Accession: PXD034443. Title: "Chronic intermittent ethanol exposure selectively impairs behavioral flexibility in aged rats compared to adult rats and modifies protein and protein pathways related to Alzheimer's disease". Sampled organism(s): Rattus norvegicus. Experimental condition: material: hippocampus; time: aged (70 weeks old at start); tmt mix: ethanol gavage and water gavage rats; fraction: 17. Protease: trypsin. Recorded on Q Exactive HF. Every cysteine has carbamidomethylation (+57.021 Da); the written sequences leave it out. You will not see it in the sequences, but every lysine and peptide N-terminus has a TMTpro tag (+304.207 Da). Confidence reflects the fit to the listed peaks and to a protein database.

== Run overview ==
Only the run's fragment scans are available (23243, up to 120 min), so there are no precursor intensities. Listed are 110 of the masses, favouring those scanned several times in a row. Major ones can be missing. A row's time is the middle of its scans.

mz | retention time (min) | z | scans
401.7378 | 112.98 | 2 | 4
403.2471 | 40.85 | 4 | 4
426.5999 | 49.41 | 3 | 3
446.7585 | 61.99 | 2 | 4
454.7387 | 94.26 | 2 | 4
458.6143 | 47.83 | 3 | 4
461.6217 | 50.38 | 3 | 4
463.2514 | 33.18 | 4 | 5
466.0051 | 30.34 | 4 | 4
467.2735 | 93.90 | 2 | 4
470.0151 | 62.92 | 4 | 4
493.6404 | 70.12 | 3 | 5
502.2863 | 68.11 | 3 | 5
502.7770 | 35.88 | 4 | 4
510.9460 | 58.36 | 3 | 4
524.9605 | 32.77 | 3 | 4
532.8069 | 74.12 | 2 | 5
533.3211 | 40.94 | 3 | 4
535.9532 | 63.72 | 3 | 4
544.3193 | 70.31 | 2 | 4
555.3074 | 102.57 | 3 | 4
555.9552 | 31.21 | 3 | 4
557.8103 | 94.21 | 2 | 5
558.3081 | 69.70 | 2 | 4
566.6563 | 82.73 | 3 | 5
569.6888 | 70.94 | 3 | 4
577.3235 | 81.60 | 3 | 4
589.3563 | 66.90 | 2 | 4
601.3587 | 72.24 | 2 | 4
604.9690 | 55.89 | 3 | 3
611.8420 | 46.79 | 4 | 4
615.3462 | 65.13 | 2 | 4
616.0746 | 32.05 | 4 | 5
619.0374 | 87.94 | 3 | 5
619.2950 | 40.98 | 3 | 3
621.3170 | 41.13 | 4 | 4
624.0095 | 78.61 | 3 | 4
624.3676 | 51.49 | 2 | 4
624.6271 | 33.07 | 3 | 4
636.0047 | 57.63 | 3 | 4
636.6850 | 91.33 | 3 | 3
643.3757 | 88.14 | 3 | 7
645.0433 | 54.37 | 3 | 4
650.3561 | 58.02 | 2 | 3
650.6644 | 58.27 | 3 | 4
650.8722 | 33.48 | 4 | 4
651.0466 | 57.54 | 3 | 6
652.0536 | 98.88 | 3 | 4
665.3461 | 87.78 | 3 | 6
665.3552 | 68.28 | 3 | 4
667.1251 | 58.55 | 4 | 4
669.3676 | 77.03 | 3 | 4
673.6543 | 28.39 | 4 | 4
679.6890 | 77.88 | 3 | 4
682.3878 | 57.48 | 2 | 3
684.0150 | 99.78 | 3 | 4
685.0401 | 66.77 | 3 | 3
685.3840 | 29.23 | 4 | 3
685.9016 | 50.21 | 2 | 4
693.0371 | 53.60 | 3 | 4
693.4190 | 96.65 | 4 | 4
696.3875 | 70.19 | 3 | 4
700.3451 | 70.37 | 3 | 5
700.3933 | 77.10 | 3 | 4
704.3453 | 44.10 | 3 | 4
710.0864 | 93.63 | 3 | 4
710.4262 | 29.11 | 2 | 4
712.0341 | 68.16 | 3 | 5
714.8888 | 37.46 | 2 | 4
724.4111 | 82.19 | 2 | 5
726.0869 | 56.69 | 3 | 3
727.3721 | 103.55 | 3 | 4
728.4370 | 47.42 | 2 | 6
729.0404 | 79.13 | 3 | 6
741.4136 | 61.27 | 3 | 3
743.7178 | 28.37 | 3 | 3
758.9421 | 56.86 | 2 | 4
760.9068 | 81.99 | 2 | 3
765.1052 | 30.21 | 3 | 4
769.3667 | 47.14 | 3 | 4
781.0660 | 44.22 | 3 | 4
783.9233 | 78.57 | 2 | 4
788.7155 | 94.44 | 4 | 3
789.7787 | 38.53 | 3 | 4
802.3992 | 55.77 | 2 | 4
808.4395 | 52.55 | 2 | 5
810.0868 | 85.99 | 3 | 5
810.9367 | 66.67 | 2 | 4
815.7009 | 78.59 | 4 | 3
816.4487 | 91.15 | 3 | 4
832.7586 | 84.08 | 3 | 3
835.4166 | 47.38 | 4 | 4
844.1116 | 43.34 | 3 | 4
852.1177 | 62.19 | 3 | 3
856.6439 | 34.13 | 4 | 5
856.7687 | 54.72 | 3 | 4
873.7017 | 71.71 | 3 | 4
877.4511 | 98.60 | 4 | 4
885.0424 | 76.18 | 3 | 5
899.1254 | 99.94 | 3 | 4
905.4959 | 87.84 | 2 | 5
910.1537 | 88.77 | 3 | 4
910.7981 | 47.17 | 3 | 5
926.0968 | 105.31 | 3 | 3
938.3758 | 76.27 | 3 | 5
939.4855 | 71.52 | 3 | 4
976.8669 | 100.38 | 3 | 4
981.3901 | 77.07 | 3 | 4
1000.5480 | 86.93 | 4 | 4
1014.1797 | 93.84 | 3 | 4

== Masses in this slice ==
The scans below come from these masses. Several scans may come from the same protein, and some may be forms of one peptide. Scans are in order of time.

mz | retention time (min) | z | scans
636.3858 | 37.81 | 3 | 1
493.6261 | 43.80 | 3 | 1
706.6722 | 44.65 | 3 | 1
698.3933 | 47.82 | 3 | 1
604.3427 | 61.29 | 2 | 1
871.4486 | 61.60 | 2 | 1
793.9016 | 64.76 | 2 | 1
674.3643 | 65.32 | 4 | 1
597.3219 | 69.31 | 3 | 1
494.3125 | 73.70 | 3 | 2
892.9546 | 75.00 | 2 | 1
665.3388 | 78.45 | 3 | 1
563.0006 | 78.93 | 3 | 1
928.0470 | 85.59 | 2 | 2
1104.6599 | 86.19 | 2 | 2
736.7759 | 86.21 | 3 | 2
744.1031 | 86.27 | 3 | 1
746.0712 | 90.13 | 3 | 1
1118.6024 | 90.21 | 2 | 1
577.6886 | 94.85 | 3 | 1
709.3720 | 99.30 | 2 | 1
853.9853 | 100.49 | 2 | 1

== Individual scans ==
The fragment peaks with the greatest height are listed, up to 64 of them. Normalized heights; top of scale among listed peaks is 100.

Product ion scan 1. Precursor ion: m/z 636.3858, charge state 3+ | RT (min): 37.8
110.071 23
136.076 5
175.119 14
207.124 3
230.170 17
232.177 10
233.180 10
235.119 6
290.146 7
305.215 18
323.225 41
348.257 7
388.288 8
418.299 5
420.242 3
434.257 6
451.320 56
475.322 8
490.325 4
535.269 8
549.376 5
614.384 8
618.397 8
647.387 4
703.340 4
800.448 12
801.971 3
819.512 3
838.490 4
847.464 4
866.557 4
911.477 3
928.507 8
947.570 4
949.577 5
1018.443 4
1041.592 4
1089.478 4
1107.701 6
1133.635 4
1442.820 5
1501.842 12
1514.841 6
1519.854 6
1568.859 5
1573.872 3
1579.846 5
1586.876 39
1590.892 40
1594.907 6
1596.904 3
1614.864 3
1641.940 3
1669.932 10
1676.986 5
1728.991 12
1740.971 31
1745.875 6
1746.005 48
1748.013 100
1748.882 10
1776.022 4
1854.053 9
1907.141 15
Rank 1: EKIQGEYK
Reliability: 99%
From: ATP-dependent RNA helicase A (Dhx9, A0A8I6ABZ7)
Annotation: 451.320 -> y1, 614.384 -> y2, 800.448 -> y4, 928.507 -> y5, 1041.592 -> y6, 434.257 -> b1, 866.557 -> b2, 490.325 -> b3++, 1107.701 -> b4, 647.387 -> b6++, 911.477 -> y5-NH3, 1907.141 -> prec, 136.076 -> Imm-Y, 305.215 -> whole tag

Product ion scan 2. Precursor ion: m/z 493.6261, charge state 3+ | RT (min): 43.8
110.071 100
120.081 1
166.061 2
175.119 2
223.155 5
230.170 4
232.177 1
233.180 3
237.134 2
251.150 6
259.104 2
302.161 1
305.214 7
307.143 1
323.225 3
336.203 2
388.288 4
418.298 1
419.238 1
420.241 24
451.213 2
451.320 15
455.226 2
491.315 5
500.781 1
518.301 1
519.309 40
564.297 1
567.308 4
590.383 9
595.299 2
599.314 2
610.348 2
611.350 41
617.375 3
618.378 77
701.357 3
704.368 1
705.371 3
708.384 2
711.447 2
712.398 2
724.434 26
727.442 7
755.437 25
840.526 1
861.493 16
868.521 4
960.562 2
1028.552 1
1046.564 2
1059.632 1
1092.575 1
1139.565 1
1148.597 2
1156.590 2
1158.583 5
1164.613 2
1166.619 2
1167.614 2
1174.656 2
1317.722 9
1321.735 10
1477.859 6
Rank 1: DVVHLCK
Reliability: 99%
From: Threonine synthase-like 2 (Thnsl2, Q5M7T9)
Annotation: 451.320 -> y1, 611.350 -> y2, 724.434 -> y3, 861.493 -> y4, 960.562 -> y5, 1059.632 -> y6, 420.241 -> b1, 519.309 -> b2, 618.378 -> b3, 755.437 -> b4, 868.521 -> b5, 1028.552 -> b6, 491.315 -> a2, 590.383 -> a3, 727.442 -> a4, 840.526 -> a5, 223.155 -> internal HL-CO, 237.134 -> internal VH, 251.150 -> internal HL, 336.203 -> internal VVH, 110.071 -> Imm-H, 305.214 -> whole tag

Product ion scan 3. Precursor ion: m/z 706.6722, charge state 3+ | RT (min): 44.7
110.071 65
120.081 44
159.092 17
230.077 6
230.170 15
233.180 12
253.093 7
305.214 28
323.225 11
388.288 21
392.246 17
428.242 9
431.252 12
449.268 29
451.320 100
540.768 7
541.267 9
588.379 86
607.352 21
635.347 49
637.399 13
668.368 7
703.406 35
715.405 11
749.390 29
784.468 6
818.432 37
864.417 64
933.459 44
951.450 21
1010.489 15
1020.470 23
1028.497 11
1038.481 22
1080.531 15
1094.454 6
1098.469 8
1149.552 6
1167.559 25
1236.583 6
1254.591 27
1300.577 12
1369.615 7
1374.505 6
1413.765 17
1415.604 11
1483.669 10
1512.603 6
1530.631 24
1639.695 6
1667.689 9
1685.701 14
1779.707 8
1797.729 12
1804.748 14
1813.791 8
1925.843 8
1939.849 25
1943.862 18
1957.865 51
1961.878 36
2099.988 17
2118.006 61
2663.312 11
Rank 1: SGWNDSSFDDDHK
Reliability: 99%
From: Plakophilin 4 (Pkp4, F1M2K6)
Annotation: 451.320 -> y1, 588.379 -> y2, 703.406 -> y3, 818.432 -> y4, 933.459 -> y5, 1080.531 -> y6, 540.768 -> y6++, 1167.559 -> y7, 1254.591 -> y8, 1369.615 -> y9, 1483.669 -> y10, 392.246 -> b1, 449.268 -> b2, 635.347 -> b3, 749.390 -> b4, 864.417 -> b5, 951.450 -> b6, 1038.481 -> b7, 1300.577 -> b9, 1415.604 -> b10, 1530.631 -> b11, 1667.689 -> b12, 1149.552 -> y7-H2O, 1236.583 -> y8-H2O, 431.252 -> b2-H2O, 1020.470 -> b7-H2O, 607.352 -> a3, 1010.489 -> a7, 1639.695 -> a12, 2118.006 -> prec, 230.077 -> internal ND, 253.093 -> internal DH, 110.071 -> Imm-H, 120.081 -> Imm-F, 159.092 -> Imm-W, 305.214 -> whole tag, 541.267 -> y6++ isotope

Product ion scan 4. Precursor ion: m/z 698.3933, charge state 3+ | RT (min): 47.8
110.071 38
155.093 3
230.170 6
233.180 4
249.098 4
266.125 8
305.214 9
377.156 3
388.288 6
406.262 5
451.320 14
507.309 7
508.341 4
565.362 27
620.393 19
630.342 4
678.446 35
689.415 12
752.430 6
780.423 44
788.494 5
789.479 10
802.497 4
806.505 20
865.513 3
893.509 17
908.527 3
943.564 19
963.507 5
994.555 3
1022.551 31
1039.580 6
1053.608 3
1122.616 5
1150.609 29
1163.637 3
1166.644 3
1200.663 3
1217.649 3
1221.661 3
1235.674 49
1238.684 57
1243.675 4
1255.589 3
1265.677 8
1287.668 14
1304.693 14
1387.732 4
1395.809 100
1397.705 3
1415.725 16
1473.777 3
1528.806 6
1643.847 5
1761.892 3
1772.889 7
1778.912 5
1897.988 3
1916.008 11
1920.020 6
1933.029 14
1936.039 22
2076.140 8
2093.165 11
Rank 1: TTLCIEQHQLNK
Reliability: 99%
From: Calcium uniporter protein (Mcu, A6K3V1)
Annotation: 451.320 -> y1, 565.362 -> y2, 678.446 -> y3, 806.505 -> y4, 943.564 -> y5, 1200.663 -> y7, 1473.777 -> y9, 406.262 -> b1, 507.309 -> b2, 620.393 -> b3, 780.423 -> b4, 893.509 -> b5, 1022.551 -> b6, 1150.609 -> b7, 1287.668 -> b8, 1415.725 -> b9, 1528.806 -> b10, 788.494 -> y4-H2O, 789.479 -> y4-NH3, 1397.705 -> b9-H2O, 752.430 -> a4, 865.513 -> a5, 994.555 -> a6, 1122.616 -> a7, 1387.732 -> a9, 2093.165 -> prec, 266.125 -> internal QH, 110.071 -> Imm-H, 305.214 -> whole tag

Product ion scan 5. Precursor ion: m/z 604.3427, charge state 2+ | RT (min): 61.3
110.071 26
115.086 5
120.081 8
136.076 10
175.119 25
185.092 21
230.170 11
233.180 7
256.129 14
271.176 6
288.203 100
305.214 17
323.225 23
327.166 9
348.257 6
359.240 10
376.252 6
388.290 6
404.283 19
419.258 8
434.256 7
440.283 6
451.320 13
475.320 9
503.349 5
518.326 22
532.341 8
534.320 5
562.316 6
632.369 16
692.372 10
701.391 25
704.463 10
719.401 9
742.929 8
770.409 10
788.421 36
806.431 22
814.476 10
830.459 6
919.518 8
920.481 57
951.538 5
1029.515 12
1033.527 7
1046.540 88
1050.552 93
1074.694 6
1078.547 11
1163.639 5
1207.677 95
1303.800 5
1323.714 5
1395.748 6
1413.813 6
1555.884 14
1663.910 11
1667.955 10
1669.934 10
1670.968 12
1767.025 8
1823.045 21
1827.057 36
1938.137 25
Rank 1: none found

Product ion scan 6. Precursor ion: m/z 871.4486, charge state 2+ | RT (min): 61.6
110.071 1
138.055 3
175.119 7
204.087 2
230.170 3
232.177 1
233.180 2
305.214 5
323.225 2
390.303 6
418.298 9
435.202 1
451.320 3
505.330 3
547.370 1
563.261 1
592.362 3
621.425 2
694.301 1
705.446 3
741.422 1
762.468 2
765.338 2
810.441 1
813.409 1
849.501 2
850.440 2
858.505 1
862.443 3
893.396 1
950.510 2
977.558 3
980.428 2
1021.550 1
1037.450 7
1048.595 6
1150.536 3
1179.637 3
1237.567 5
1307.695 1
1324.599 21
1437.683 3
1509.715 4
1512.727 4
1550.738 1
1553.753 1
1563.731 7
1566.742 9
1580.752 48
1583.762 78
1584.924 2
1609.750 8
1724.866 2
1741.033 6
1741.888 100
Rank 1: ISSLGSQAMQMER
Reliability: 99%
From: Breakpoint cluster region protein (Bcr, F1LXF1)
Annotation: 175.119 -> y1, 435.202 -> y3, 563.261 -> y4, 694.301 -> y5, 765.338 -> y6, 893.396 -> y7, 980.428 -> y8, 1037.450 -> y9, 1150.536 -> y10, 1237.567 -> y11, 1324.599 -> y12, 418.298 -> b1, 505.330 -> b2, 592.362 -> b3, 705.446 -> b4, 762.468 -> b5, 849.501 -> b6, 977.558 -> b7, 1048.595 -> b8, 1179.637 -> b9, 1307.695 -> b10, 1550.738 -> b12-NH3, 390.303 -> a1, 862.443 -> prec-H2O++, 1741.888 -> prec, 305.214 -> whole tag

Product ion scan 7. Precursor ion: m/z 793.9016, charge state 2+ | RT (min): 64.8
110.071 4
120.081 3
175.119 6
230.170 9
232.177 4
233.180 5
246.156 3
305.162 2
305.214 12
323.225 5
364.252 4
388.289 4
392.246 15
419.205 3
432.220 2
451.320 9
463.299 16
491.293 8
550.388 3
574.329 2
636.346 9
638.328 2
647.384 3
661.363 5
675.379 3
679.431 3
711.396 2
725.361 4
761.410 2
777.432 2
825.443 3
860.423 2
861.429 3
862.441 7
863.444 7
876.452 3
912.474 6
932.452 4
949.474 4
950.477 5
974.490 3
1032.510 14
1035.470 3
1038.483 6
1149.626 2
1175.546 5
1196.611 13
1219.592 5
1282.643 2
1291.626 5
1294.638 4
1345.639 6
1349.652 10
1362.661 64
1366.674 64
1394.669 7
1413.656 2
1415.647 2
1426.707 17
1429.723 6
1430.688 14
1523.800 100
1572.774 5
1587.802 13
Rank 1: WM[Oxidation]SPESINFR
Reliability: 90%
From: Protein-tyrosine kinase 2-beta (Ptk2b, P70600)
Annotation: 175.119 -> y1, 636.346 -> y5, 862.441 -> y7, 949.474 -> y8, 491.293 -> b1, 638.328 -> b2, 725.361 -> b3, 1038.483 -> b6, 305.162 -> y2-NH3, 419.205 -> y3-NH3, 932.452 -> y8-NH3, 1032.510 -> y9-CH4SO, 574.329 -> b2-CH4SO, 661.363 -> b3-CH4SO, 974.490 -> b6-CH4SO, 1394.669 -> b9-H2O, 463.299 -> a1, 120.081 -> Imm-F, 305.214 -> whole tag

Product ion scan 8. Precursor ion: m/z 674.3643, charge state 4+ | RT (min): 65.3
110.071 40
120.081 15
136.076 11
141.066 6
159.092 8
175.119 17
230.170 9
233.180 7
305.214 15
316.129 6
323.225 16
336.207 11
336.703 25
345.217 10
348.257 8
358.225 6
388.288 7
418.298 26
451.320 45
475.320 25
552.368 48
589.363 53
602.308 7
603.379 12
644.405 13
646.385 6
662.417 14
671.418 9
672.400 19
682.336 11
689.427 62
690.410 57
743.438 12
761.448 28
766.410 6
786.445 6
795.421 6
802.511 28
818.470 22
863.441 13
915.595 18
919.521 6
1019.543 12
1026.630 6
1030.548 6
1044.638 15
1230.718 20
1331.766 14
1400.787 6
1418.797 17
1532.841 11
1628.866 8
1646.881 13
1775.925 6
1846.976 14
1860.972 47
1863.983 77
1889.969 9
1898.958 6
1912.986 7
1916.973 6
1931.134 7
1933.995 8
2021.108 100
Rank 1: LGNTAGTENNSTWELIHTK
Reliability: 99%
From: TIAM Rac1 associated GEF 2 (Tiam2, D3ZMS5)
Annotation: 451.320 -> y1, 552.368 -> y2, 689.427 -> y3, 345.217 -> y3++, 802.511 -> y4, 915.595 -> y5, 1044.638 -> y6, 1230.718 -> y7, 1331.766 -> y8, 1418.797 -> y9, 1532.841 -> y10, 1646.881 -> y11, 1775.925 -> y12, 1933.995 -> y14, 418.298 -> b1, 475.320 -> b2, 589.363 -> b3, 690.410 -> b4, 761.448 -> b5, 818.470 -> b6, 919.521 -> b7, 671.418 -> y3-H2O, 336.703 -> y3-NH3++, 1026.630 -> y6-H2O, 1400.787 -> y9-H2O, 1628.866 -> y11-H2O, 1916.973 -> y14-NH3, 672.400 -> b4-H2O, 743.438 -> b5-H2O, 1030.548 -> b8-H2O, 662.417 -> a4, 316.129 -> internal WE, 110.071 -> Imm-H, 159.092 -> Imm-W, 305.214 -> whole tag

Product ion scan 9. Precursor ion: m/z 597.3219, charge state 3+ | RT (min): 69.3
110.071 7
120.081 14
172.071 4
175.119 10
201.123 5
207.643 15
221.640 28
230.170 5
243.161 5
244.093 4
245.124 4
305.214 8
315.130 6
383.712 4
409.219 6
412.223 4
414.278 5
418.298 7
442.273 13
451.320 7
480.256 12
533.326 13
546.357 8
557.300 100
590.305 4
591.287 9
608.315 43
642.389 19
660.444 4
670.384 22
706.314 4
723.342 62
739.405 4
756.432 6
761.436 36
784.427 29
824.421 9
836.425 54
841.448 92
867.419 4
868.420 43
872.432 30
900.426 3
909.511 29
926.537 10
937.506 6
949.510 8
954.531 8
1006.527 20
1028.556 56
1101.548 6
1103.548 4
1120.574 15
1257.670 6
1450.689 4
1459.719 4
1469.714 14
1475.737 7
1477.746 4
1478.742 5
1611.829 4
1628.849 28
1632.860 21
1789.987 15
Rank 1: HDLNGLIDQAFSR
Reliability: 99%
From: Threonine synthase-like 2 (Thnsl2, Q5M7T9)
Annotation: 175.119 -> y1, 409.219 -> y3, 480.256 -> y4, 608.315 -> y5, 723.342 -> y6, 836.425 -> y7, 949.510 -> y8, 1006.527 -> y9, 1120.574 -> y10, 442.273 -> b1, 221.640 -> b1++, 557.300 -> b2, 670.384 -> b3, 784.427 -> b4, 841.448 -> b5, 954.531 -> b6, 245.124 -> y2-NH3, 590.305 -> y5-H2O, 591.287 -> y5-NH3, 706.314 -> y6-NH3, 1103.548 -> y10-NH3, 383.712 -> b4-H2O++, 824.421 -> b5-NH3, 412.223 -> b5-H2O++, 937.506 -> b6-NH3, 414.278 -> a1, 642.389 -> a3, 756.432 -> a4, 926.537 -> a6, 172.071 -> internal NG, 244.093 -> internal DQ, 315.130 -> internal DQA, 110.071 -> Imm-H, 120.081 -> Imm-F, 305.214 -> whole tag

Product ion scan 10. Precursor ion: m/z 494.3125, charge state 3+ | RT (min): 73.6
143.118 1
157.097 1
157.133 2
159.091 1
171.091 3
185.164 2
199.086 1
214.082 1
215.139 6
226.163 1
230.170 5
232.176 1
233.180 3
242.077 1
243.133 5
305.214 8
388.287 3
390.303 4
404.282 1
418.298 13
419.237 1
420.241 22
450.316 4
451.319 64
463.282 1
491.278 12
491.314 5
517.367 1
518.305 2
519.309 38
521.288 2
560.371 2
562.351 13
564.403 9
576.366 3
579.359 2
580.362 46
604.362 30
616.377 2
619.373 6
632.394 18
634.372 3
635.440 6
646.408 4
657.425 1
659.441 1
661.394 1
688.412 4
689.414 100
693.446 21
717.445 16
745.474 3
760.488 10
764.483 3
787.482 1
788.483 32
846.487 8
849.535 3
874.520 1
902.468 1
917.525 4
Rank 1: DVIGVLEK
Reliability: 99%
From: Protein-tyrosine kinase 2-beta (Ptk2b, P70600)
Annotation: 451.319 -> y1, 226.163 -> y1++, 580.362 -> y2, 693.446 -> y3, 849.535 -> y5, 420.241 -> b1, 519.309 -> b2, 632.394 -> b3, 689.414 -> b4, 788.483 -> b5, 562.351 -> y2-H2O, 491.314 -> a2, 760.488 -> a5, 157.097 -> internal GV, 215.139 -> internal LE-CO, 243.133 -> internal LE, 305.214 -> whole tag
Looks chimeric with: GELLEAIK, 3+, precursor 494.31. Ions: 491.278 -> b2, 564.403 -> y2, 604.362 -> b3, 635.440 -> y3, 717.445 -> b4, 764.483 -> y4, 846.487 -> b5, 917.525 -> b6

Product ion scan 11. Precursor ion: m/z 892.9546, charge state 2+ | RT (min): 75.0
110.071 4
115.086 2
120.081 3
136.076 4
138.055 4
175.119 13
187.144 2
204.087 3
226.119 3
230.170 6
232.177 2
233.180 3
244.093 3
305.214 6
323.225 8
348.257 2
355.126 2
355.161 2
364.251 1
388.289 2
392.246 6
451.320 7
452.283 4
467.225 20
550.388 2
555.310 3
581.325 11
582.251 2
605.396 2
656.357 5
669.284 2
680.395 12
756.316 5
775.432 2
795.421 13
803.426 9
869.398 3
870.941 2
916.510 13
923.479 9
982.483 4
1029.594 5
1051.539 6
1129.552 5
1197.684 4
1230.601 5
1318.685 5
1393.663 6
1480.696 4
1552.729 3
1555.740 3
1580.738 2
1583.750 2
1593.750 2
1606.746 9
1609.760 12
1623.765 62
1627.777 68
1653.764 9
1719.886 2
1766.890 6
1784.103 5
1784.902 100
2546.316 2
Rank 1: SYTFLISSDYER
Reliability: 99%
From: Breakpoint cluster region protein (Bcr, F1LXF1)
Annotation: 175.119 -> y1, 467.225 -> y3, 582.251 -> y4, 669.284 -> y5, 756.316 -> y6, 869.398 -> y7, 982.483 -> y8, 1129.552 -> y9, 1230.601 -> y10, 1393.663 -> y11, 392.246 -> b1, 555.310 -> b2, 656.357 -> b3, 803.426 -> b4, 916.510 -> b5, 1029.594 -> b6, 1318.685 -> b9, 364.251 -> a1, 775.432 -> a4, 1784.902 -> prec, 120.081 -> Imm-F, 136.076 -> Imm-Y, 305.214 -> whole tag

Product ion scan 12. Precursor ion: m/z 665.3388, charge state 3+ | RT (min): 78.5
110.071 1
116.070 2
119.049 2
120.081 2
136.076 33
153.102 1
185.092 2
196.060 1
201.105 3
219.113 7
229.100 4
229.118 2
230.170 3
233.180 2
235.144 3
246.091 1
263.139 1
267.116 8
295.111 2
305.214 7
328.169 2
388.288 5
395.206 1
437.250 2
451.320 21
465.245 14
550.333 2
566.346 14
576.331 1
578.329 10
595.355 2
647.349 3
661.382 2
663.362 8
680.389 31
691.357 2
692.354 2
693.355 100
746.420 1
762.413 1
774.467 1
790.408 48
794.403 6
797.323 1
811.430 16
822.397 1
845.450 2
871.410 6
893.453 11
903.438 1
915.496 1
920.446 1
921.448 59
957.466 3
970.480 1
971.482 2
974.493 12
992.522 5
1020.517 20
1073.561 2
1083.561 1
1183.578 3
Rank 1: CLDPMVYMNDK
Reliability: 99%
From: Protein-tyrosine kinase 2-beta (Ptk2b, P70600)
Annotation: 451.320 -> y1, 566.346 -> y2, 680.389 -> y3, 811.430 -> y4, 974.493 -> y5, 1073.561 -> y6, 465.245 -> b1, 578.329 -> b2, 693.355 -> b3, 790.408 -> b4, 921.448 -> b5, 1020.517 -> b6, 1183.578 -> b7, 663.362 -> y3-NH3, 794.403 -> y4-NH3, 957.466 -> y5-NH3, 903.438 -> b5-H2O, 437.250 -> a1, 550.333 -> a2, 762.413 -> a4, 893.453 -> a5, 992.522 -> a6, 201.105 -> internal PM-CO, 229.100 -> internal PM, 229.118 -> internal LD, 235.144 -> internal VY-CO, 246.091 -> internal MN, 263.139 -> internal VY, 267.116 -> internal YM-CO, 295.111 -> internal YM, 328.169 -> internal PMV, 136.076 -> Imm-Y, 305.214 -> whole tag

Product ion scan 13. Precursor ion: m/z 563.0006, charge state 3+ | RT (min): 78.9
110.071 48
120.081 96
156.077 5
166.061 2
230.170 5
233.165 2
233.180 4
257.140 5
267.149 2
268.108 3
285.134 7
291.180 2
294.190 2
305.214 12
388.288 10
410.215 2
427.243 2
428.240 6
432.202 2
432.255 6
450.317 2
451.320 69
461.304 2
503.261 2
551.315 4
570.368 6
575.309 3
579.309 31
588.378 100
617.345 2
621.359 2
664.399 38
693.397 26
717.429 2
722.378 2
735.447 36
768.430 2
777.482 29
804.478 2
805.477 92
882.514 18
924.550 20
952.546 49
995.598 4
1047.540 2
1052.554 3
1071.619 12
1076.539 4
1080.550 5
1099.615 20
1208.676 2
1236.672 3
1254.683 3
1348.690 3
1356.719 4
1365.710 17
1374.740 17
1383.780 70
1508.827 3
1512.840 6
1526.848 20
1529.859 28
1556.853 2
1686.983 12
Rank 1: Q[Ammonia-loss]YLLFFHK
Reliability: 75%
From: Calcium uniporter protein (Mcu, A6K3V1), if the peptide is right
Annotation: 451.320 -> y1, 588.378 -> y2, 735.447 -> y3, 882.514 -> y4, 995.598 -> y5, 579.309 -> b2, 805.477 -> b4, 952.546 -> b5, 1099.615 -> b6, 1236.672 -> b7, 570.368 -> y2-H2O, 551.315 -> a2, 664.399 -> a3, 777.482 -> a4, 924.550 -> a5, 1071.619 -> a6, 1208.676 -> a7, 1686.983 -> prec, 257.140 -> internal FH-CO, 285.134 -> internal FH, 432.202 -> internal FFH, 110.071 -> Imm-H, 120.081 -> Imm-F, 305.214 -> whole tag

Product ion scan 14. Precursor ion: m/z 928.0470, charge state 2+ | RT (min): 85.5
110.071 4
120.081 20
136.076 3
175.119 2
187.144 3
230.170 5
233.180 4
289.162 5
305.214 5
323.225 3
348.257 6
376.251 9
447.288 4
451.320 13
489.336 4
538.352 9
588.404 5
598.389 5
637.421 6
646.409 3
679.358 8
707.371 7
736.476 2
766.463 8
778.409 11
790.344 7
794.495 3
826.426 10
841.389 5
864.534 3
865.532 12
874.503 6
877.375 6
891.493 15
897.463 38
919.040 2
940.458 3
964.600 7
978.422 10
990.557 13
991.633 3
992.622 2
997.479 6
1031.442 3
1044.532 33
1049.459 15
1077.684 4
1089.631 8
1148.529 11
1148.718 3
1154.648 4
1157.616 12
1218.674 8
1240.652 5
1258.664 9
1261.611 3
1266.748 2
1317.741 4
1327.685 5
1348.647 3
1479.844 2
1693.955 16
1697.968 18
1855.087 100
Rank 1: AAMEALVVEVSK
Reliability: 99%
From: ATP-dependent RNA helicase A (Dhx9, A0A8I6ABZ7)
Annotation: 451.320 -> y1, 538.352 -> y2, 637.421 -> y3, 766.463 -> y4, 865.532 -> y5, 964.600 -> y6, 1077.684 -> y7, 1148.718 -> y8, 1479.844 -> y11, 376.251 -> b1, 447.288 -> b2, 707.371 -> b4, 778.409 -> b5, 891.493 -> b6, 990.557 -> b7, 1089.631 -> b8, 1218.674 -> b9, 1317.741 -> b10, 348.257 -> a1, 919.040 -> prec-H2O++, 1855.087 -> prec, 305.214 -> whole tag

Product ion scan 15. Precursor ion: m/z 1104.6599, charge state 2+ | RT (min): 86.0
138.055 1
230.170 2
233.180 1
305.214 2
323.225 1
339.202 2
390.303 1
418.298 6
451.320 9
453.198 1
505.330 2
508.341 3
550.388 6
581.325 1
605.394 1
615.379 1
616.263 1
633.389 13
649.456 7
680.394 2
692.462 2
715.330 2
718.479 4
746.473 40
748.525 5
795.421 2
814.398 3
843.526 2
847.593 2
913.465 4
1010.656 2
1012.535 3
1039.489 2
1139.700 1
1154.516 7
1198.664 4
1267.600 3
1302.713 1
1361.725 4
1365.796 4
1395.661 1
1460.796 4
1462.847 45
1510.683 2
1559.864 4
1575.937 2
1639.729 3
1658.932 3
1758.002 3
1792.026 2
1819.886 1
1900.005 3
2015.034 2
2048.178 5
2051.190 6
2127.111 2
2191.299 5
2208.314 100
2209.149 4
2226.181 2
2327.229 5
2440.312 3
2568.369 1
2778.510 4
Rank 1: LSQLPPEEYVVVVK
Reliability: 99%
From: Protein-tyrosine kinase 2-beta (Ptk2b, P70600)
Annotation: 451.320 -> y1, 550.388 -> y2, 649.456 -> y3, 748.525 -> y4, 847.593 -> y5, 1010.656 -> y6, 1139.700 -> y7, 1365.796 -> y9, 1462.847 -> y10, 1575.937 -> y11, 418.298 -> b1, 505.330 -> b2, 633.389 -> b3, 746.473 -> b4, 843.526 -> b5, 1198.664 -> b8, 1361.725 -> b9, 1460.796 -> b10, 1559.864 -> b11, 1658.932 -> b12, 1758.002 -> b13, 615.379 -> b3-H2O, 390.303 -> a1, 605.394 -> a3, 718.479 -> a4, 2208.314 -> prec, 339.202 -> internal QLP, 453.198 -> internal PPEE, 616.263 -> internal PPEEY, 715.330 -> internal PPEEYV, 305.214 -> whole tag

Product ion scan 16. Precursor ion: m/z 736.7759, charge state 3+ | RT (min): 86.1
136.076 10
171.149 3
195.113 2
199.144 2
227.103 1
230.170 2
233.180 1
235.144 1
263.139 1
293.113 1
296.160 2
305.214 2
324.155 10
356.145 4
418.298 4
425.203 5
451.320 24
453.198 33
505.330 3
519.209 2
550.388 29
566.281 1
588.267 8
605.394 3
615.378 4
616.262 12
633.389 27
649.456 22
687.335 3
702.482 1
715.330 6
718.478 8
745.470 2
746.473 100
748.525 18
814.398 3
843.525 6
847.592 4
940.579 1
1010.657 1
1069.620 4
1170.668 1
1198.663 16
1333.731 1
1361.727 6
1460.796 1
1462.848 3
Same neutral mass as scan 15, in a different charge state and at about the same time. Recurring here: that scan's b10, y1, y2, y3, y4, y5, y6 and y10.
Rank 1: LSQLPPEEYVVVVK
Reliability: 99%
From: Protein-tyrosine kinase 2-beta (Ptk2b, P70600)
Annotation: 451.320 -> y1, 550.388 -> y2, 649.456 -> y3, 748.525 -> y4, 847.592 -> y5, 1010.657 -> y6, 1462.848 -> y10, 418.298 -> b1, 505.330 -> b2, 633.389 -> b3, 746.473 -> b4, 843.525 -> b5, 940.579 -> b6, 1069.620 -> b7, 1198.663 -> b8, 1361.727 -> b9, 1460.796 -> b10, 615.378 -> b3-H2O, 605.394 -> a3, 718.478 -> a4, 1170.668 -> a8, 1333.731 -> a9, 171.149 -> internal VV-CO, 195.113 -> internal PP, 199.144 -> internal VV, 227.103 -> internal PE, 235.144 -> internal YV-CO, 263.139 -> internal YV, 293.113 -> internal EY, 324.155 -> internal PPE, 356.145 -> internal PEE, 453.198 -> internal PPEE, 519.209 -> internal PEEY, 616.262 -> internal PPEEY, 715.330 -> internal PPEEYV, 136.076 -> Imm-Y, 305.214 -> whole tag

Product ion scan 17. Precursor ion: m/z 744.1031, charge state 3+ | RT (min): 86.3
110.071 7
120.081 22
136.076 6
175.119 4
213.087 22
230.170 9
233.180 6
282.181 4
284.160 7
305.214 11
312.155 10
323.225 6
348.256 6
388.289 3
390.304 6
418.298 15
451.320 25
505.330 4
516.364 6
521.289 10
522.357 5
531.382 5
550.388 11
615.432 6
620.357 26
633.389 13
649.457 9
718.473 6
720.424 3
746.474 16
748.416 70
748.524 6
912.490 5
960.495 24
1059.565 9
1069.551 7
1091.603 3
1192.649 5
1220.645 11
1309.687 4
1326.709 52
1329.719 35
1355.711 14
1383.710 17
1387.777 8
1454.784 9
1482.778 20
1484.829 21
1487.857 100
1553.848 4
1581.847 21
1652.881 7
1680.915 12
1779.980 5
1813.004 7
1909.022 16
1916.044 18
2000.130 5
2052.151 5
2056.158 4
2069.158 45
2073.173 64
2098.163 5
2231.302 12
Compared with scan 16, this peptide measures about 21.98 Da heavier. Shared peaks include scan 16's b1, b2, b3, b4, y1, y2, y3 and y4. Shifted by that mass: scan 16's b7 to 1091.603, b8 to 1220.645, b9 to 1383.710, b10 to 1482.778, y10 to 1484.829.
Rank 1: LSQLPPEEYVVVVK, carrying a sodium ion in place of a proton (+21.982 Da) at an undetermined site
Reliability: 90%
From: Protein-tyrosine kinase 2-beta (Ptk2b, P70600)
Annotation: 451.320 -> y1, 550.388 -> y2, 649.457 -> y3, 748.524 -> y4, 1387.777 -> y9, 1484.829 -> y10, 1813.004 -> y13, 418.298 -> b1, 505.330 -> b2, 633.389 -> b3, 746.474 -> b4, 1091.603 -> b7, 1220.645 -> b8, 1383.710 -> b9, 1482.778 -> b10, 1581.847 -> b11, 1680.915 -> b12, 1779.980 -> b13, 390.304 -> a1, 718.473 -> a4, 1192.649 -> a8, 1355.711 -> a9, 1454.784 -> a10, 1553.848 -> a11, 136.076 -> Imm-Y, 305.214 -> whole tag

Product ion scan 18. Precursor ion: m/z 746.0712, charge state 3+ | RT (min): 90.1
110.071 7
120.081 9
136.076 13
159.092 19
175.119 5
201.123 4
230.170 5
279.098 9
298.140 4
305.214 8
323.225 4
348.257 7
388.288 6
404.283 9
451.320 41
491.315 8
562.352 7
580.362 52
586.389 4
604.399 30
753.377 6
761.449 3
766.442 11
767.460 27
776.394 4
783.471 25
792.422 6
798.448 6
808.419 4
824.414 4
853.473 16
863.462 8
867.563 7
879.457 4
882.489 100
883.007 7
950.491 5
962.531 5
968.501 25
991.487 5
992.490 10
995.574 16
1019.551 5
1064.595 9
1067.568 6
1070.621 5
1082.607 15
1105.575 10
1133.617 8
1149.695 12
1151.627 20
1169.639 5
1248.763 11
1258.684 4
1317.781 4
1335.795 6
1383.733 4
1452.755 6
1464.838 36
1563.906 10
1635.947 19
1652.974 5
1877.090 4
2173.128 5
Rank 1: VSLYDLSSVDSWEK
Reliability: 99%
From: Transient receptor potential cation channel subfamily V member 2 (Trpv2, Q9WUD2)
Annotation: 451.320 -> y1, 580.362 -> y2, 766.442 -> y3, 853.473 -> y4, 968.501 -> y5, 1067.568 -> y6, 404.283 -> b1, 491.315 -> b2, 604.399 -> b3, 767.460 -> b4, 882.489 -> b5, 995.574 -> b6, 1082.607 -> b7, 1169.639 -> b8, 1383.733 -> b10, 562.352 -> y2-H2O, 950.491 -> y5-H2O, 586.389 -> b3-H2O, 1064.595 -> b7-H2O, 1151.627 -> b8-H2O, 1452.755 -> b11-H2O, 201.123 -> internal SL, 279.098 -> internal YD, 136.076 -> Imm-Y, 159.092 -> Imm-W, 305.214 -> whole tag

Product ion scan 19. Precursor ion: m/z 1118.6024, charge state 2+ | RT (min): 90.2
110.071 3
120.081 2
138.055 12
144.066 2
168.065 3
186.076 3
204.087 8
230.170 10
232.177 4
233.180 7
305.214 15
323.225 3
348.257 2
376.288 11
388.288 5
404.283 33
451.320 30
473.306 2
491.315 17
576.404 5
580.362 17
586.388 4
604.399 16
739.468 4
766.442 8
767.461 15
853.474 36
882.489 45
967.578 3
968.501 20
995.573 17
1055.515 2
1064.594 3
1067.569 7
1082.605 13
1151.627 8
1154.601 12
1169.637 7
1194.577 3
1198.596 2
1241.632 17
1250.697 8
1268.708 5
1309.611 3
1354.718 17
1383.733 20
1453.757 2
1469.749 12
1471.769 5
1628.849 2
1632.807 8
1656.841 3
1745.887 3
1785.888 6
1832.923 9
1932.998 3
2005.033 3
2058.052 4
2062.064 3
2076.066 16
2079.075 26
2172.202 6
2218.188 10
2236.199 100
Same neutral mass as scan 18, in a different charge state and at about the same time. Recurring here: scan 18's b8, b10, y1, y2, y3, y4, y5 and y6.
Rank 1: VSLYDLSSVDSWEK
Reliability: 99%
From: Transient receptor potential cation channel subfamily V member 2 (Trpv2, Q9WUD2)
Annotation: 451.320 -> y1, 580.362 -> y2, 766.442 -> y3, 853.474 -> y4, 968.501 -> y5, 1067.569 -> y6, 1154.601 -> y7, 1241.632 -> y8, 1354.718 -> y9, 1469.749 -> y10, 1632.807 -> y11, 1745.887 -> y12, 1832.923 -> y13, 404.283 -> b1, 491.315 -> b2, 604.399 -> b3, 767.461 -> b4, 882.489 -> b5, 995.573 -> b6, 1082.605 -> b7, 1169.637 -> b8, 1268.708 -> b9, 1383.733 -> b10, 1656.841 -> b12, 1785.888 -> b13, 473.306 -> b2-H2O, 586.388 -> b3-H2O, 1064.594 -> b7-H2O, 1151.627 -> b8-H2O, 1250.697 -> b9-H2O, 376.288 -> a1, 576.404 -> a3, 739.468 -> a4, 967.578 -> a6, 1628.849 -> a12, 2236.199 -> prec, 305.214 -> whole tag

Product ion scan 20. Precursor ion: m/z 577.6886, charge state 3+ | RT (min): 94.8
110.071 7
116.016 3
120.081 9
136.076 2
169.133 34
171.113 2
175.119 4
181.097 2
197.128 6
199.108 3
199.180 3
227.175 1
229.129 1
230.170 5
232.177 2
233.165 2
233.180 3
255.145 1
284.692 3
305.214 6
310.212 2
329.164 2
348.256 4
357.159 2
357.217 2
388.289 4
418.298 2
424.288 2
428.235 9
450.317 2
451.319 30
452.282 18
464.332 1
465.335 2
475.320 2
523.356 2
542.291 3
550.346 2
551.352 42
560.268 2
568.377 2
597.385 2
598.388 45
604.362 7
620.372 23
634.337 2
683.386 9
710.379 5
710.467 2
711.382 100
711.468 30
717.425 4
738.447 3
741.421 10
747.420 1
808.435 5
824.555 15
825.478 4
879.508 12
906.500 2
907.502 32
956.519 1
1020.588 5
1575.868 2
Rank 1: FVCPVILFK
Reliability: 99%
From: Myotubularin related protein 14 (Mtmr14, D3ZMA2)
Annotation: 451.319 -> y1, 598.388 -> y2, 711.468 -> y3, 824.555 -> y4, 452.282 -> b1, 551.352 -> b2, 711.382 -> b3, 808.435 -> b4, 907.502 -> b5, 1020.588 -> b6, 424.288 -> a1, 523.356 -> a2, 683.386 -> a3, 879.508 -> a5, 169.133 -> internal PV-CO, 197.128 -> internal PV, 199.180 -> internal IL-CO, 227.175 -> internal IL, 310.212 -> internal PVI, 357.159 -> internal VCP, 120.081 -> Imm-F, 305.214 -> whole tag

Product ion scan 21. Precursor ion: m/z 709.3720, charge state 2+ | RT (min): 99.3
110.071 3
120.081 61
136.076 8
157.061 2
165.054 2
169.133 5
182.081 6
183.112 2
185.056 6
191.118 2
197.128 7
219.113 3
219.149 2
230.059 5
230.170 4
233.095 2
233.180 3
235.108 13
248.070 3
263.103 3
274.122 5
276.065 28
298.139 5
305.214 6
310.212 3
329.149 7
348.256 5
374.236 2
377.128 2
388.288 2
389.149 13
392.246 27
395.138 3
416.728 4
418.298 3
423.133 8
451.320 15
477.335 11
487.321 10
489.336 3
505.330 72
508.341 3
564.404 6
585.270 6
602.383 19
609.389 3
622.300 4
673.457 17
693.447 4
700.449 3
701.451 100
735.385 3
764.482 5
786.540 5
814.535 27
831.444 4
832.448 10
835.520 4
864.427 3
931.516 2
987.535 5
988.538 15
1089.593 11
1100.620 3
Rank 1: SIPVICDFY
Reliability: 99%
From: Inactive hydroxysteroid dehydrogenase-like protein 1 (Hsdl1, Q4V8B7)
Annotation: 182.081 -> y1, 329.149 -> y2, 392.246 -> b1, 505.330 -> b2, 602.383 -> b3, 701.451 -> b4, 814.535 -> b5, 1089.593 -> b7, 487.321 -> b2-H2O, 477.335 -> a2, 673.457 -> a4, 786.540 -> a5, 169.133 -> internal PV-CO, 197.128 -> internal PV, 235.108 -> internal DF-CO, 248.070 -> internal CD-CO, 263.103 -> internal DF, 274.122 -> internal IC, 276.065 -> internal CD, 310.212 -> internal IPV, 389.149 -> internal ICD, 423.133 -> internal CDF, 585.270 -> internal PVICD, 120.081 -> Imm-F, 136.076 -> Imm-Y, 305.214 -> whole tag

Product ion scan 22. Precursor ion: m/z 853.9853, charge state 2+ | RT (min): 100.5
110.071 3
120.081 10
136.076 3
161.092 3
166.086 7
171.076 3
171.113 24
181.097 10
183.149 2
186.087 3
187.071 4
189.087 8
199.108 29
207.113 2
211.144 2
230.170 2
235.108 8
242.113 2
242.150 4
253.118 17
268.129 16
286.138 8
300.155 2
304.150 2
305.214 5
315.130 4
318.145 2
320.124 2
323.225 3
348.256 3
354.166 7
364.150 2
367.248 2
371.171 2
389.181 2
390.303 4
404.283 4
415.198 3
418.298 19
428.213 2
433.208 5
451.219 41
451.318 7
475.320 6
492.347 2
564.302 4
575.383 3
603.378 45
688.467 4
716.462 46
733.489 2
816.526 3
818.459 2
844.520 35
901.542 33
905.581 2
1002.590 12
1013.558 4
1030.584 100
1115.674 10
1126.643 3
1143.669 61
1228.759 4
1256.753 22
Rank 1: IGQLQGEIIPTSF
Reliability: 99%
From: ADAM metallopeptidase domain 23 (Adam23, A0A8I6AMQ9)
Annotation: 166.086 -> y1, 253.118 -> y2, 354.166 -> y3, 451.219 -> y4, 564.302 -> y5, 418.298 -> b1, 475.320 -> b2, 603.378 -> b3, 716.462 -> b4, 844.520 -> b5, 901.542 -> b6, 1030.584 -> b7, 1143.669 -> b8, 1256.753 -> b9, 235.108 -> y2-H2O, 433.208 -> y4-H2O, 1013.558 -> b7-NH3, 1126.643 -> b8-NH3, 390.303 -> a1, 575.383 -> a3, 688.467 -> a4, 816.526 -> a5, 1002.590 -> a7, 1115.674 -> a8, 1228.759 -> a9, 161.092 -> internal TS-CO, 171.076 -> internal TS-H2O, 171.113 -> internal PT-CO, 181.097 -> internal PT-H2O, 183.149 -> internal IP-CO, 186.087 -> internal GQ, 187.071 -> internal GE, 189.087 -> internal TS, 199.108 -> internal PT, 211.144 -> internal IP, 242.150 -> internal QL, 268.129 -> internal PTS-H2O, 286.138 -> internal PTS, 300.155 -> internal GEI, 315.130 -> internal QGE, 428.213 -> internal LQGE, 120.081 -> Imm-F, 305.214 -> whole tag

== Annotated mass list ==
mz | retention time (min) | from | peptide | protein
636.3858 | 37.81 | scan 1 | EKIQGEYK | Dhx9
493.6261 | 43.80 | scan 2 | DVVHLCK | Thnsl2
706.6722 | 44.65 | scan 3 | SGWNDSSFDDDHK | Pkp4
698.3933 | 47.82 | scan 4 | TTLCIEQHQLNK | Mcu
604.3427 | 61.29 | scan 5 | unknown | -
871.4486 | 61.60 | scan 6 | ISSLGSQAMQMER | Bcr
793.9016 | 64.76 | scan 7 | WM[Oxidation]SPESINFR | Ptk2b
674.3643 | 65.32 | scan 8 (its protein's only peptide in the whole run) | LGNTAGTENNSTWELIHTK | Tiam2 (rests on one peptide)
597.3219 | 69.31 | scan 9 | HDLNGLIDQAFSR | Thnsl2
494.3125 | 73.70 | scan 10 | DVIGVLEK | Ptk2b
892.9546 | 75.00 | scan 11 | SYTFLISSDYER | Bcr
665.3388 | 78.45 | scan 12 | CLDPMVYMNDK | Ptk2b
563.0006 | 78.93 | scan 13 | Q[Ammonia-loss]YLLFFHK (uncertain) | Mcu, if the peptide is right
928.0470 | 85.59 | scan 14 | AAMEALVVEVSK | Dhx9
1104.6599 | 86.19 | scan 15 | LSQLPPEEYVVVVK | Ptk2b
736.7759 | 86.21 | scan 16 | LSQLPPEEYVVVVK | Ptk2b
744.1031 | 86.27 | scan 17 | LSQLPPEEYVVVVK with a sodium ion in place of a proton (+21.982 Da) (unlocalised) | Ptk2b
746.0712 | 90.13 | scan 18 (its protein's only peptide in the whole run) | VSLYDLSSVDSWEK | Trpv2 (rests on one peptide)
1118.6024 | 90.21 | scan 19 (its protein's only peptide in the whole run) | VSLYDLSSVDSWEK | Trpv2 (rests on one peptide)
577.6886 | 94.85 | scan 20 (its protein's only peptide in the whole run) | FVCPVILFK | Mtmr14 (rests on one peptide)
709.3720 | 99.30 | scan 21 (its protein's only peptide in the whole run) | SIPVICDFY | Hsdl1 (rests on one peptide)
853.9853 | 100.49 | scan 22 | IGQLQGEIIPTSF | Adam23

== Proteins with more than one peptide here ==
- Scans 1 and 14: 2 peptides of ATP-dependent RNA helicase A (Dhx9, A0A8I6ABZ7). These scans cover residues 195-202 and 1108-1119 of its 1392 residues.
- Scans 2 and 9: 2 peptides of Threonine synthase-like 2 (Thnsl2, Q5M7T9). These scans cover residues 71-83 and 88-94 of its 485 residues.
- Scans 6 and 11: 2 peptides of Breakpoint cluster region protein (Bcr, F1LXF1). These scans cover residues 201-213 and 842-853 of its 1270 residues.
- Scans 7, 10, 12, 15, 16 and 17: 4 peptides of Protein-tyrosine kinase 2-beta (Ptk2b, P70600). These scans cover residues 591-600, 633-640, 828-838 and 898-911 of its 1009 residues.